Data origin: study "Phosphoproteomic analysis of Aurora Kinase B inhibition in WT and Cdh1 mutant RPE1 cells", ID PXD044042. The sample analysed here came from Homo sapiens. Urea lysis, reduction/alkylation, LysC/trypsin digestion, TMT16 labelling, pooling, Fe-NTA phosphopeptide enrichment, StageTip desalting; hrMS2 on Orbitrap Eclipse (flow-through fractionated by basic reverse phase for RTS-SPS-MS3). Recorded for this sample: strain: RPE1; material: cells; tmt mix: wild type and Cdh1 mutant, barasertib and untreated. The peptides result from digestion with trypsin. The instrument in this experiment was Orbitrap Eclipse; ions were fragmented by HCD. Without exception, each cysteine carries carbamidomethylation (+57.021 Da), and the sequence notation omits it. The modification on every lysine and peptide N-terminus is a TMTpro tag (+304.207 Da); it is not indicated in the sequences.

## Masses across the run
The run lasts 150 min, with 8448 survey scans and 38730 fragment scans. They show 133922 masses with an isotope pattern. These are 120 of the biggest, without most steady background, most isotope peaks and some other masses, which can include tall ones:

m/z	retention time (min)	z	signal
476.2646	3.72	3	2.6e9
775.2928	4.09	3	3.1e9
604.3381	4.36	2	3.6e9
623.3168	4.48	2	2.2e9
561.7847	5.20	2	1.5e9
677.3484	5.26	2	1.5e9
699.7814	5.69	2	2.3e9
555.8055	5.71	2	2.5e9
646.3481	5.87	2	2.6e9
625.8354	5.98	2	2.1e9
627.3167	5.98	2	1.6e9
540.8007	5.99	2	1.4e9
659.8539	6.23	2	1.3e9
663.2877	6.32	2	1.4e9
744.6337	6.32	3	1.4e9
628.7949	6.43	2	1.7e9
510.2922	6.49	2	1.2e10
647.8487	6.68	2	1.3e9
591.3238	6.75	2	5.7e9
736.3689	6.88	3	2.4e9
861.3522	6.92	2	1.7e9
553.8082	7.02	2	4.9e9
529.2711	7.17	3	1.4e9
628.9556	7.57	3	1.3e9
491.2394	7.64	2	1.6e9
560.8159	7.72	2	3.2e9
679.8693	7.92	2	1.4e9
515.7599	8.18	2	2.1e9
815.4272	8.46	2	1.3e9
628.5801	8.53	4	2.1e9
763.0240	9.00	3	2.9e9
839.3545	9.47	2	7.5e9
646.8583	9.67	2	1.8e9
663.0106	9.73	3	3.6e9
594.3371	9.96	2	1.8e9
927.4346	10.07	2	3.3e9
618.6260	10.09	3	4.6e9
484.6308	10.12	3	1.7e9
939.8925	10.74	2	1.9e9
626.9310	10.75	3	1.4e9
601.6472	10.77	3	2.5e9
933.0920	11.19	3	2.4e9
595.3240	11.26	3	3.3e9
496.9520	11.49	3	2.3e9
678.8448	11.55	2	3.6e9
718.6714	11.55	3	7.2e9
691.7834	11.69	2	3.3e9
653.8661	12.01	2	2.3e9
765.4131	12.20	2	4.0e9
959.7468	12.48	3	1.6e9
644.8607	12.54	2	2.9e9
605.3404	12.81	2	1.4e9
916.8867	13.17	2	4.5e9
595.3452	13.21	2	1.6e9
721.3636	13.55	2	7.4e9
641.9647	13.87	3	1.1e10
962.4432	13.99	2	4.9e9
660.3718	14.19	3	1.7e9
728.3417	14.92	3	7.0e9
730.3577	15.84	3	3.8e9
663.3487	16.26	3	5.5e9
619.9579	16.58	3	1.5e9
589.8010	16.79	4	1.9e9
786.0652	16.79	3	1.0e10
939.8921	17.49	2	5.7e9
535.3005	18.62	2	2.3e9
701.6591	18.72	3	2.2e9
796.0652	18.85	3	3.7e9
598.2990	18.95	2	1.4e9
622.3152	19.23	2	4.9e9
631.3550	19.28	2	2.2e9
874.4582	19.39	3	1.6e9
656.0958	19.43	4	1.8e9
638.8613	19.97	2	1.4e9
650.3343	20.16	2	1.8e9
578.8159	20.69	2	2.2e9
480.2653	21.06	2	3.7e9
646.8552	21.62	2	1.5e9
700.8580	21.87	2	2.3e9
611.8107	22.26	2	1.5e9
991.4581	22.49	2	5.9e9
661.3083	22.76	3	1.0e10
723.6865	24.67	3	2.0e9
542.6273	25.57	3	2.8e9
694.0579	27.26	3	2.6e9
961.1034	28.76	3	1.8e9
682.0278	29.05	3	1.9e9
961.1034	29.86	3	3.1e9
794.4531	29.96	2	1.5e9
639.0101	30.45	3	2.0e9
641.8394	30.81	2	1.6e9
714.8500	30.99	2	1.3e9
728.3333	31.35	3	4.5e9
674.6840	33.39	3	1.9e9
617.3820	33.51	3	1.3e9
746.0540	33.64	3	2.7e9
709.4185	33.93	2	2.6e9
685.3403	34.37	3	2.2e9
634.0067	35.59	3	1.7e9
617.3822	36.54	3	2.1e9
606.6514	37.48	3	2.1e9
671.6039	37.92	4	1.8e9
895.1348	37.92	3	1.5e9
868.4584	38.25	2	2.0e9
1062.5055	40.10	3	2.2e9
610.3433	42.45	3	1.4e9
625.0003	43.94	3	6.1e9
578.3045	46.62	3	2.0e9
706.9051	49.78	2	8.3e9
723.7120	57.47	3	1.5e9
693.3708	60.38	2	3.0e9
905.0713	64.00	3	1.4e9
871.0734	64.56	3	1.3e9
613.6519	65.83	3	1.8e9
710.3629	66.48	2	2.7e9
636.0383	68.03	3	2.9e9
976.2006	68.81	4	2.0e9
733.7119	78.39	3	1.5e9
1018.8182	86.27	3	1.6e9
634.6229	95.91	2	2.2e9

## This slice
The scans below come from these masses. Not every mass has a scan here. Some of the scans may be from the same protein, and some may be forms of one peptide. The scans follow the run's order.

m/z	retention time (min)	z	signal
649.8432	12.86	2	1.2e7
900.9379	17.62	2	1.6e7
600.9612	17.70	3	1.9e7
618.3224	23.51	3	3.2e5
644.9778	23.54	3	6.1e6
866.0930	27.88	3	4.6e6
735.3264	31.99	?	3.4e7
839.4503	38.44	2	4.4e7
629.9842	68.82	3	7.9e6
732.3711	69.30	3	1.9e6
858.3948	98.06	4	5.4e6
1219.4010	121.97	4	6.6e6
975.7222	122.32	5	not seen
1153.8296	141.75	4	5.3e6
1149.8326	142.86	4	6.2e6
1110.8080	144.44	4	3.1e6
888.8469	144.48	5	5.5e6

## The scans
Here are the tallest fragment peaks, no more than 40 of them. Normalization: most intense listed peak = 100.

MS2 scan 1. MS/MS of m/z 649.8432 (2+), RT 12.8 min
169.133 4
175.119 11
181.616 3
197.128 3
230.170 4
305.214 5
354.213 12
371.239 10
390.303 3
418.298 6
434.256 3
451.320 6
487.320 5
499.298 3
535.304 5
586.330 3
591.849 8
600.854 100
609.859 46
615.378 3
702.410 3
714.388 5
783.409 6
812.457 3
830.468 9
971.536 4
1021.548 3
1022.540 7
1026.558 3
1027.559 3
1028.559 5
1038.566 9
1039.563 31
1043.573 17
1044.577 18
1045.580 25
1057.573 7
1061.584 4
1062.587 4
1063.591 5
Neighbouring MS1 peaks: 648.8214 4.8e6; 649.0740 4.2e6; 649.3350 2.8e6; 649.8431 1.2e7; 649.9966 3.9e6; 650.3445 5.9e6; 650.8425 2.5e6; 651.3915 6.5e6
Labelled peaks: 175.12 (y1) | 371.24 (y3) | 499.30 (y4) | 586.33 (y5) | 714.39 (y6) | 418.30 (b1) | 354.21 (y3-NH3) | 783.41 (y7-H3PO4) | 487.32 (b2-H3PO4) | 615.38 (b3-H3PO4) | 702.41 (b4-H3PO4) | 830.47 (b5-H3PO4) | 390.30 (a1) | 600.85 (precursor-H3PO4²⁺) | 169.13 (internal PV-CO) | 197.13 (internal PV) | 305.21 (cleaved tag)
Proposed sequence: IS[Phospho]QSQPVR
Chance of being right: 0.99
Not ruled out: nothing close

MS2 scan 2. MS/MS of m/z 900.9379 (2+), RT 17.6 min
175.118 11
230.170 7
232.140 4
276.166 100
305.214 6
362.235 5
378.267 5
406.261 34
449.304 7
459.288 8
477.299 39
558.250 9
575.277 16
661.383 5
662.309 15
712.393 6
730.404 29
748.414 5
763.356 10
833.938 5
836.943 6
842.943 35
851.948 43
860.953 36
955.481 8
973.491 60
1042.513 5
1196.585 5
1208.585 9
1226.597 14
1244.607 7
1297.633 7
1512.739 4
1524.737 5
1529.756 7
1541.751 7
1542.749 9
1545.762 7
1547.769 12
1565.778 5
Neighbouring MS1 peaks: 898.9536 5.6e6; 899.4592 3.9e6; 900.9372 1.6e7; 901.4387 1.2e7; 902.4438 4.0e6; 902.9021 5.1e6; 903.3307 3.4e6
Labelled peaks: 175.12 (y1) | 276.17 (y2) | 575.28 (y5) | 662.31 (y6) | 763.36 (y7) | 973.49 (y9) | 406.26 (b1) | 477.30 (b2) | 661.38 (b4) | 1226.60 (b9) | 558.25 (y5-NH3) | 955.48 (y9-H2O) | 1042.51 (y10-H3PO4) | 1297.63 (y13-H3PO4) | 459.29 (b2-H2O) | 730.40 (b5-H3PO4) | 1208.59 (b9-H2O) | 378.27 (a1) | 449.30 (a2) | 851.95 (precursor-H3PO4²⁺) | 305.21 (cleaved tag)
Proposed sequence: TAPSS[Phospho]PLTSPSDTR
Chance of being right: 0.98
Not ruled out: nothing close

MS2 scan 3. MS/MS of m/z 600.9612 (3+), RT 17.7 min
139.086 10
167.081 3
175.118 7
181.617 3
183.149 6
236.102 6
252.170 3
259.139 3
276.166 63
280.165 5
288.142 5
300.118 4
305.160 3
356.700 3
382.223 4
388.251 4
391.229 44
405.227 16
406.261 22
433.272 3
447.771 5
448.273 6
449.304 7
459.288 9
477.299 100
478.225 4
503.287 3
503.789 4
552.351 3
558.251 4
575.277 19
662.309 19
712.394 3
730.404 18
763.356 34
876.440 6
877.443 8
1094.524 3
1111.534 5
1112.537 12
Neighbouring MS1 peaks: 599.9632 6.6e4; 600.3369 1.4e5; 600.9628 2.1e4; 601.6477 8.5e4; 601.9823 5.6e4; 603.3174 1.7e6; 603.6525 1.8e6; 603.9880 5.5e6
Same neutral mass as scan 2, at another charge and at about the same time. Recurring here: scan 2's b1, b2, y1, y2, y5, y6 and y7.
Labelled peaks: 175.12 (y1) | 276.17 (y2) | 478.23 (y4) | 575.28 (y5) | 288.14 (y5²⁺) | 662.31 (y6) | 763.36 (y7) | 876.44 (y8) | 406.26 (b1) | 477.30 (b2) | 259.14 (y2-NH3) | 558.25 (y5-NH3) | 459.29 (b2-H2O) | 730.40 (b5-H3PO4) | 449.30 (a2) | 300.12 (internal PSD)
Proposed sequence: TAPSS[Phospho]PLTSPSDTR
Chance of being right: 0.75
Not ruled out: TAPS[Phospho]SPLTSPSDTR (0.25)

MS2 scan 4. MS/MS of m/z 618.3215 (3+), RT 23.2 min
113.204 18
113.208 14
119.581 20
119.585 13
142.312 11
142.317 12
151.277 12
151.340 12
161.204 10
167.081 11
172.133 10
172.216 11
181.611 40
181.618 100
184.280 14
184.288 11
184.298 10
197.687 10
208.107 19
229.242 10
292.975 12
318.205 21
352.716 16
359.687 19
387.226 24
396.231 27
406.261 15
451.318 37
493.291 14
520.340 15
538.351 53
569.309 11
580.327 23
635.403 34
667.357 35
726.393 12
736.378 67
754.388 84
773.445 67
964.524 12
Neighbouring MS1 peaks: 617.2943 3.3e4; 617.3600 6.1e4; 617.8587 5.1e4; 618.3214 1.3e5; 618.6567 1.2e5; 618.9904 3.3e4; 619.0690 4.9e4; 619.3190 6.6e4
Labelled peaks: 451.32 (y1) | 538.35 (y2) | 635.40 (y3) | 318.21 (y3²⁺) | 406.26 (b1) | 493.29 (b2) | 580.33 (b3) | 667.36 (b4) | 754.39 (b5) | 964.52 (b7) | 520.34 (y2-H2O) | 352.72 (y4-H3PO4²⁺) | 396.23 (y5-H3PO4²⁺) | 736.38 (b5-H2O) | 726.39 (a5)
Proposed sequence: TSSSSPLSS[Phospho]PSK
Chance of being right: 0.95
Not ruled out: nothing close

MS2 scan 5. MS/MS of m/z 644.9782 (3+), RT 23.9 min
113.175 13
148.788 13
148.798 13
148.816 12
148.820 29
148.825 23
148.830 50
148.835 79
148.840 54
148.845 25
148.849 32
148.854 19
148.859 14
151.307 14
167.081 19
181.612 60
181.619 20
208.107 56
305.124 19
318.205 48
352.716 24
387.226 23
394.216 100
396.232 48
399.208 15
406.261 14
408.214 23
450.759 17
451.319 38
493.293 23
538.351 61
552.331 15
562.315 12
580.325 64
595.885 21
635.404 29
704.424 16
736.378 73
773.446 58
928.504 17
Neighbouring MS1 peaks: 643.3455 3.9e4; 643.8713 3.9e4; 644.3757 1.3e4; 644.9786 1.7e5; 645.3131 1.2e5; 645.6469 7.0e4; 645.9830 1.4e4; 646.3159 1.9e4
Against scan 4, the neutral mass is about 79.97 Da heavier. Shared peaks include scan 4's b1, b2, b3, y1, y2, y3 and y3²⁺.
Labelled peaks: 451.32 (y1) | 538.35 (y2) | 635.40 (y3) | 318.21 (y3²⁺) | 406.26 (b1) | 493.29 (b2) | 580.33 (b3) | 704.42 (y4-H3PO4) | 352.72 (y4-H3PO4²⁺) | 396.23 (y5-H3PO4²⁺) | 562.32 (b3-H2O) | 736.38 (b5-H3PO4) | 552.33 (a3)
Proposed sequence: TSSSS[Phospho]PLSS[Phospho]PSK
Chance of being right: 0.90
Not ruled out: TSSS[Phospho]SPLSS[Phospho]PSK (0.05)

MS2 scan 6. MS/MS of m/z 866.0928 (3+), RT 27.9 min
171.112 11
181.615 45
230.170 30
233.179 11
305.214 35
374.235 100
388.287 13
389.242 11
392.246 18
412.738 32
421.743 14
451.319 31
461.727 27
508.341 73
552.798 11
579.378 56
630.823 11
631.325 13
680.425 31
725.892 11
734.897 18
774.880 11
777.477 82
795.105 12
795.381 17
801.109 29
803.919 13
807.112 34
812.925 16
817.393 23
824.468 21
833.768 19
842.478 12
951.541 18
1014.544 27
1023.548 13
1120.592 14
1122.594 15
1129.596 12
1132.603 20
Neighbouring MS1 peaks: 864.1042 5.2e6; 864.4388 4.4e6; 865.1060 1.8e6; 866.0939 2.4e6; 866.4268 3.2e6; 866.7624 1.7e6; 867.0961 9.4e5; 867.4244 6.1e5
Labelled peaks: 451.32 (y1) | 508.34 (y2) | 579.38 (y3) | 680.43 (y4) | 777.48 (y5) | 389.24 (y5²⁺) | 951.54 (y7) | 392.25 (b1) | 842.48 (b5-H3PO4) | 421.74 (b5-H3PO4²⁺) | 461.73 (b5-H2O²⁺) | 630.82 (b8-H2O²⁺) | 305.21 (cleaved tag) | 631.33 (b8-H2O²⁺+i)
Proposed sequence: SPQRS[Phospho]PLQS[Phospho]AESSPTAGK
Chance of being right: 0.45
Not ruled out: S[Phospho]PQRS[Phospho]PLQSAESSPTAGK (0.30); SPQRS[Phospho]PLQSAESS[Phospho]PTAGK (0.05); S[Phospho]PQRSPLQS[Phospho]AESSPTAGK (0.05)

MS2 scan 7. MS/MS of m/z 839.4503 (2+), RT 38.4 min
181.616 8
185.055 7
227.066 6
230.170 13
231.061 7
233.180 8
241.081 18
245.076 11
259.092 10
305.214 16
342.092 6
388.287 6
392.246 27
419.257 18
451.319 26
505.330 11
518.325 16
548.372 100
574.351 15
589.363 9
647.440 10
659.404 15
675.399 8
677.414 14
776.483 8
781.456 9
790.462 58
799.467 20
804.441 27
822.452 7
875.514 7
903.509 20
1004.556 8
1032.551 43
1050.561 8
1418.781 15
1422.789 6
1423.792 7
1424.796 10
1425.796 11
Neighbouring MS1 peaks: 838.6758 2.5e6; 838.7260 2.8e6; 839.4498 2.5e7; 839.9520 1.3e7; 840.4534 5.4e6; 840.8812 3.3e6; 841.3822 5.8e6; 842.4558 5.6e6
Labelled peaks: 451.32 (y1) | 548.37 (y2) | 677.41 (y3) | 776.48 (y4) | 392.25 (b1) | 505.33 (b2) | 659.40 (y3-H2O) | 574.35 (b3-H3PO4) | 675.40 (b4-H3PO4) | 804.44 (b5-H3PO4) | 903.51 (b6-H3PO4) | 1032.55 (b7-H3PO4) | 790.46 (precursor-H3PO4²⁺) | 305.21 (cleaved tag)
Proposed sequence: SLS[Phospho]TEVEPK
Chance of being right: 0.90
Not ruled out: SLST[Phospho]EVEPK (0.10)

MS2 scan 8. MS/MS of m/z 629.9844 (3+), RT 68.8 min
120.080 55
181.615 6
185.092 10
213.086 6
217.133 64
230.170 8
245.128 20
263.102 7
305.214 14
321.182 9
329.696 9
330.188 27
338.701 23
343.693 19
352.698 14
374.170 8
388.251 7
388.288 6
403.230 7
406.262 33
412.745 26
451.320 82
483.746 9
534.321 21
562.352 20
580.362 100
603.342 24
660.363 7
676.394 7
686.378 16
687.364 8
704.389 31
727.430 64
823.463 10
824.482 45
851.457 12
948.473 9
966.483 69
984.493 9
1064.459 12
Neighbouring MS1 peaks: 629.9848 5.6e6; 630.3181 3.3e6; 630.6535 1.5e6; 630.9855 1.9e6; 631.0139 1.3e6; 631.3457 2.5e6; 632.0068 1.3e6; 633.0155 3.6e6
Labelled peaks: 451.32 (y1) | 580.36 (y2) | 727.43 (y3) | 824.48 (y4) | 412.75 (y4²⁺) | 406.26 (b1) | 534.32 (b2) | 1064.46 (b6) | 562.35 (y2-H2O) | 603.34 (b3-H3PO4) | 704.39 (b4-H3PO4) | 851.46 (b5-H3PO4) | 966.48 (b6-H3PO4) | 185.09 (internal DP-CO) | 213.09 (internal DP) | 217.13 (internal PF-CO) | 245.13 (internal PF) | 263.10 (internal FD) | 374.17 (internal PFE) | 120.08 (F immonium) | 305.21 (cleaved tag)
Proposed sequence: TQS[Phospho]TFDPFEK
Chance of being right: 0.85
Not ruled out: TQST[Phospho]FDPFEK (0.10)

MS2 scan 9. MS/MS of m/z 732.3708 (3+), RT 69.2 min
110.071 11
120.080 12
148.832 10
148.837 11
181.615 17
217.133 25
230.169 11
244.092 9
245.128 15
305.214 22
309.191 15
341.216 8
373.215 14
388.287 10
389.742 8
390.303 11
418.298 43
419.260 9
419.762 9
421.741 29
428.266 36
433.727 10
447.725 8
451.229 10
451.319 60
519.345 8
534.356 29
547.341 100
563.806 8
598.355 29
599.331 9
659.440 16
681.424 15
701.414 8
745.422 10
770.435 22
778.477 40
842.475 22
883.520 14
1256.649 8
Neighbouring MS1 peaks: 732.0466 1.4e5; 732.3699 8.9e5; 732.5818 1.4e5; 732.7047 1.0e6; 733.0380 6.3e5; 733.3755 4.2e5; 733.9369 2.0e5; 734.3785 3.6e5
Labelled peaks: 451.32 (y1) | 598.36 (y2) | 745.42 (y3) | 373.22 (y3²⁺) | 842.48 (y4) | 421.74 (y4²⁺) | 418.30 (b1) | 547.34 (b2) | 701.41 (b4) | 534.36 (y2-CH4SO) | 681.42 (y3-CH4SO) | 341.22 (y3-CH4SO²⁺) | 778.48 (y4-CH4SO) | 389.74 (y4-CH4SO²⁺) | 770.44 (b5-H3PO4) | 883.52 (b6-H3PO4) | 390.30 (a1) | 519.35 (a2) | 217.13 (internal PF-CO) | 244.09 (internal NE) | 245.13 (internal PF) | 120.08 (F immonium) | 305.21 (cleaved tag)
Proposed sequence: IEPGS[Phospho]LNEEPFM[Oxidation]K
Chance of being right: 0.99
Not ruled out: nothing close

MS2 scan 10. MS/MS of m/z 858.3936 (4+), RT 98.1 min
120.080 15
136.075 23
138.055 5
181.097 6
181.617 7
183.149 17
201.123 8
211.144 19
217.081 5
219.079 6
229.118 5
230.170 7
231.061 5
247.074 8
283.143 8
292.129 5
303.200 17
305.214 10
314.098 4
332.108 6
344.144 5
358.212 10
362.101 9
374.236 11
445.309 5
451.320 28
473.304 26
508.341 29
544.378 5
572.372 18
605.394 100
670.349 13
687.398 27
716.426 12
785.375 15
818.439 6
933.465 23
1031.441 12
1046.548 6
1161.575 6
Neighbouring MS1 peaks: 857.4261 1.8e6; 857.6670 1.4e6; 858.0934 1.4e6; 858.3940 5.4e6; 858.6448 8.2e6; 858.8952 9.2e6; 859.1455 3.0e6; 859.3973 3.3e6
Labelled peaks: 451.32 (y1) | 508.34 (y2) | 605.39 (y3) | 303.20 (y3²⁺) | 670.35 (b3) | 785.38 (b4) | 1031.44 (b6) | 716.43 (y4-NH3) | 473.30 (b2-H3PO4) | 572.37 (b3-H3PO4) | 687.40 (b4-H3PO4) | 818.44 (b5-H3PO4) | 933.47 (b6-H3PO4) | 1046.55 (b7-H3PO4) | 1161.58 (b8-H3PO4) | 183.15 (internal PL-CO) | 201.12 (internal DL-CO) | 211.14 (internal PL) | 217.08 (internal DT) | 219.08 (internal DM-CO) | 229.12 (internal DL) | 231.06 (internal DD) | 247.07 (internal DM) | 292.13 (internal YQ) | 314.10 (internal DDT-H2O) | 332.11 (internal DDT) | 344.14 (internal DLD) | 358.21 (internal PLF) | 362.10 (internal DMD) | 120.08 (F immonium) | 136.08 (Y immonium) | 305.21 (cleaved tag)
Proposed sequence: S[Phospho]VVDMDLDDTDDGDDNAPLFYQPGK
Chance of being right: 0.90
Not ruled out: nothing close

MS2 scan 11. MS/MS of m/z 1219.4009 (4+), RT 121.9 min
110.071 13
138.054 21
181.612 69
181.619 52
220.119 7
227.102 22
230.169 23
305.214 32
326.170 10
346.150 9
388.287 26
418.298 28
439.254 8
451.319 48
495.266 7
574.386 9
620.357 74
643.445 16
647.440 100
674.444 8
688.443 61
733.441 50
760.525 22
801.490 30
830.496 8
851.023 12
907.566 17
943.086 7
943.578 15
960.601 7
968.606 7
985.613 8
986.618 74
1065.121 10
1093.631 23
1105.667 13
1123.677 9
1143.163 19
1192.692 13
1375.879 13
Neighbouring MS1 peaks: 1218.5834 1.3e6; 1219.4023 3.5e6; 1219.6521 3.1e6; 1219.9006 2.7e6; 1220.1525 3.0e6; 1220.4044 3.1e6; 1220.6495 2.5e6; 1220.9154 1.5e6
Labelled peaks: 451.32 (y1) | 647.44 (y3) | 760.53 (y4) | 986.62 (y6) | 1123.68 (y7) | 418.30 (b1) | 620.36 (b3) | 733.44 (b4) | 830.50 (b5) | 943.58 (b6) | 1375.88 (b7) | 688.44 (b7²⁺) | 801.49 (b9²⁺) | 851.02 (b10²⁺) | 907.57 (b11²⁺) | 943.09 (b12²⁺) | 1065.12 (b14²⁺) | 1093.63 (b15²⁺) | 1143.16 (b16²⁺) | 1192.69 (b17²⁺) | 968.61 (y6-H2O) | 1105.67 (y7-H2O) | 227.10 (internal PE) | 326.17 (internal DIP) | 439.25 (internal DIPL) | 643.45 (internal PLK) | 110.07 (H immonium) | 305.21 (cleaved tag)
Proposed sequence: LSDIPLKPEVLAEDGVVLDSEDEVDS[Phospho]AVQHPELPVK
Chance of being right: 0.55
Not ruled out: LSDIPLKPEVLAEDGVVLDS[Phospho]EDEVDSAVQHPELPVK (0.45)

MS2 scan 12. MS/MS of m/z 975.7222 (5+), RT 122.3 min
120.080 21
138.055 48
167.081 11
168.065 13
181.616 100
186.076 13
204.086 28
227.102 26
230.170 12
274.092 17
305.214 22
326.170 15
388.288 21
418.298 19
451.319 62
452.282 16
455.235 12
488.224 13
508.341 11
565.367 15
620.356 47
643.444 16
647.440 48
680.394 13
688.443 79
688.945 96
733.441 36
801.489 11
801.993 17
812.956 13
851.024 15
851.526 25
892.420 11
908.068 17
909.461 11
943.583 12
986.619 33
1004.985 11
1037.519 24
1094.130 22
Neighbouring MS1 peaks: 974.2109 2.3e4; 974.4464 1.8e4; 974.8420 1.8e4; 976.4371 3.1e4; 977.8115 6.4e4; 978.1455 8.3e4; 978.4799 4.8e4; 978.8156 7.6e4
Labelled peaks: 451.32 (y1) | 647.44 (y3) | 986.62 (y6) | 418.30 (b1) | 620.36 (b3) | 733.44 (b4) | 943.58 (b6) | 688.44 (b7²⁺) | 801.49 (b9²⁺) | 851.02 (b10²⁺) | 326.17 (internal DIP) | 643.44 (internal PLK) | 305.21 (cleaved tag) | 688.95 (b7²⁺+i) | 801.99 (b9²⁺+i) | 851.53 (b10²⁺+i)
Proposed sequence: LSDIPLKPEVLAEDGVVLDSEDEVDS[Phospho]AVQHPELPVK
Chance of being right: 0.50
Not ruled out: LSDIPLKPEVLAEDGVVLDS[Phospho]EDEVDSAVQHPELPVK (0.40)

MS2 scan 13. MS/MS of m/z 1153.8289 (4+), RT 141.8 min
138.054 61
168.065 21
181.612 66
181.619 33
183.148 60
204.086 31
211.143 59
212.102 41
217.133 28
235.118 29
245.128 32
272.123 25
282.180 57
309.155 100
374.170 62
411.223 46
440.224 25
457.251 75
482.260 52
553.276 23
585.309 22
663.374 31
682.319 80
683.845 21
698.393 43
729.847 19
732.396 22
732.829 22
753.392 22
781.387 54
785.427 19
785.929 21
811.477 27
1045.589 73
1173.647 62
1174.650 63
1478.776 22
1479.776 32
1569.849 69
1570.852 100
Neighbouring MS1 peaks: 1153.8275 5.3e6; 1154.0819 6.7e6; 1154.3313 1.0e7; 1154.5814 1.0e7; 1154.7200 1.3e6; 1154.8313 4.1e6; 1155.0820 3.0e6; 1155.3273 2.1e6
Labelled peaks: 457.25 (y4) | 585.31 (y5) | 698.39 (y6) | 811.48 (y7) | 1045.59 (y9) | 1173.65 (y10) | 1569.85 (y14) | 785.43 (y14²⁺) | 663.37 (b3) | 440.22 (y4-NH3) | 732.40 (b4-H2O) | 272.12 (internal AEA) | 282.18 (internal PLA) | 309.16 (internal PPN) | 374.17 (internal PFE) | 411.22 (internal PLAE) | 482.26 (internal PLAEA) | 553.28 (internal PPNPF) | 682.32 (internal PPNPFE) | 785.93 (y14²⁺+i) | 1174.65 (y10+i) | 1570.85 (y14+i)
Proposed sequence: RSDSM[Oxidation]T[Phospho]FLGCIPPNPFEVPLAEAIPLADQPHLLQPNAR
Chance of being right: 0.50
Not ruled out: RSDS[Phospho]M[Oxidation]TFLGCIPPNPFEVPLAEAIPLADQPHLLQPNAR (0.10)

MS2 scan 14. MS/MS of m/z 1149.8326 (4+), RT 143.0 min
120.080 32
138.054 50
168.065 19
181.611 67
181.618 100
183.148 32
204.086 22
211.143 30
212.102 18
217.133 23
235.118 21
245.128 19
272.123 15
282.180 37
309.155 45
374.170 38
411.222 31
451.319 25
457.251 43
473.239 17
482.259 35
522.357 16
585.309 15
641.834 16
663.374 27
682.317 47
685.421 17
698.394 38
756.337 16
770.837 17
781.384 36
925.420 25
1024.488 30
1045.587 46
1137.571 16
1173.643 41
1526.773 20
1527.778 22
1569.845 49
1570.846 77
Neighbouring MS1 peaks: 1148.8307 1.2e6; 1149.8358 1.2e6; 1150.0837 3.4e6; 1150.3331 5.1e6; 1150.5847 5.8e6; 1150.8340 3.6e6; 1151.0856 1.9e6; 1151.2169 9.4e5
Labelled peaks: 457.25 (y4) | 585.31 (y5) | 698.39 (y6) | 1045.59 (y9) | 1173.64 (y10) | 1569.85 (y14) | 663.37 (b3) | 272.12 (internal AEA) | 282.18 (internal PLA) | 309.16 (internal PPN) | 374.17 (internal PFE) | 411.22 (internal PLAE) | 473.24 (internal PFEV) | 482.26 (internal PLAEA) | 682.32 (internal PPNPFE) | 120.08 (F immonium) | 1570.85 (y14+i)
Proposed sequence: RSDSMT[Phospho]FLGCIPPNPFEVPLAEAIPLADQPHLLQPNAR
Chance of being right: 0.40
Not ruled out: RSDS[Phospho]MTFLGCIPPNPFEVPLAEAIPLADQPHLLQPNAR (0.20)

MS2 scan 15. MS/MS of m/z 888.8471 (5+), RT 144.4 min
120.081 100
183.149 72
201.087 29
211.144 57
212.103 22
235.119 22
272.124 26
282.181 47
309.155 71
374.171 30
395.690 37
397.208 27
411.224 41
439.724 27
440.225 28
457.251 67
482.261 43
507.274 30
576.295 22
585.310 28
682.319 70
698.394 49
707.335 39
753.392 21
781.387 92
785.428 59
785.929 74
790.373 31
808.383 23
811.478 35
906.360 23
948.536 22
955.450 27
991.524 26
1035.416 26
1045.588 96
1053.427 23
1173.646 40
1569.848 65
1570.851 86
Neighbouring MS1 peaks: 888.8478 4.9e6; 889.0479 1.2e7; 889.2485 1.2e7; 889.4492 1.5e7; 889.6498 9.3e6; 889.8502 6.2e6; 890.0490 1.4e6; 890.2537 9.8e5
Labelled peaks: 457.25 (y4) | 585.31 (y5) | 698.39 (y6) | 811.48 (y7) | 948.54 (y8) | 1045.59 (y9) | 1173.65 (y10) | 1569.85 (y14) | 785.43 (y14²⁺) | 507.27 (b2) | 906.36 (b5) | 1053.43 (b6) | 440.23 (y4-NH3) | 576.30 (b3-H3PO4) | 707.34 (b4-H3PO4) | 808.38 (b5-H3PO4) | 955.45 (b6-H3PO4) | 1035.42 (b6-H2O) | 183.15 (internal IP-CO) | 201.09 (internal AE) | 211.14 (internal IP) | 212.10 (internal PN) | 235.12 (internal PH) | 272.12 (internal AEA) | 282.18 (internal PLA) | 309.16 (internal PPN) | 374.17 (internal PFE) | 397.21 (internal PLAD) | 411.22 (internal PLAE) | 482.26 (internal PLAEA) | 682.32 (internal PPNPFE) | 120.08 (F immonium) | 785.93 (y14²⁺+i) | 1570.85 (y14+i)
Proposed sequence: SDS[Phospho]MTFLGCIPPNPFEVPLAEAIPLADQPHLLQPNAR
Chance of being right: 0.90
Not ruled out: nothing close

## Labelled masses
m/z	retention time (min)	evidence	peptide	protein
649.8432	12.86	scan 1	IS[Phospho]QSQPVR	UBR5
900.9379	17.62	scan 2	TAPSS[Phospho]PLTSPSDTR	TEX2
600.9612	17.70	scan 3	TAPSS[Phospho]PLTSPSDTR (site uncertain)	TEX2
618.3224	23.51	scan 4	TSSSSPLSS[Phospho]PSK	TEX2
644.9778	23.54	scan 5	TSSSS[Phospho]PLSS[Phospho]PSK (site uncertain)	TEX2
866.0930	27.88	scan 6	SPQRS[Phospho]PLQS[Phospho]AESSPTAGK (site uncertain)	TEX2
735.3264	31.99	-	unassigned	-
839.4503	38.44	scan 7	SLS[Phospho]TEVEPK (site uncertain)	TEX2
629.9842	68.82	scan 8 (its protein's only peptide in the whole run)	TQS[Phospho]TFDPFEK (site uncertain)	CDK14 (rests on one peptide)
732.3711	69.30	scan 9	IEPGS[Phospho]LNEEPFM[Oxidation]K	RPS6KC1
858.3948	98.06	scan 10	S[Phospho]VVDMDLDDTDDGDDNAPLFYQPGK	UBR5
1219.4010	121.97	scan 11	LSDIPLKPEVLAEDGVVLDSEDEVDS[Phospho]AVQHPELPVK (site uncertain)	TEX2
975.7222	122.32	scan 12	LSDIPLKPEVLAEDGVVLDSEDEVDS[Phospho]AVQHPELPVK (site uncertain)	TEX2
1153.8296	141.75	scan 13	RSDSM[Oxidation]T[Phospho]FLGCIPPNPFEVPLAEAIPLADQPHLLQPNAR (uncertain)	UBR5, if the peptide is right
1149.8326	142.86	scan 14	RSDSMT[Phospho]FLGCIPPNPFEVPLAEAIPLADQPHLLQPNAR (only a guess)	UBR5, if the peptide is right
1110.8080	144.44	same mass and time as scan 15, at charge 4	SDS[Phospho]MTFLGCIPPNPFEVPLAEAIPLADQPHLLQPNAR	UBR5
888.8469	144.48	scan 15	SDS[Phospho]MTFLGCIPPNPFEVPLAEAIPLADQPHLLQPNAR	UBR5

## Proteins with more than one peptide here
- Scans 1, 10 and 15: 3 peptides of E3 ubiquitin-protein ligase UBR5 (UBR5, O95071). These scans cover residues 1548-1555, 2026-2062 and 2486-2510 of its 2799 residues. Scans 13 and 14 may belong here too.
- Scans 2, 3, 4, 5, 6, 7, 11 and 12: 5 peptides of Testis-expressed protein 2 (TEX2, Q8IWB9). These scans cover residues 158-169, 194-202, 262-275, 439-474 and 790-807 of its 1127 residues.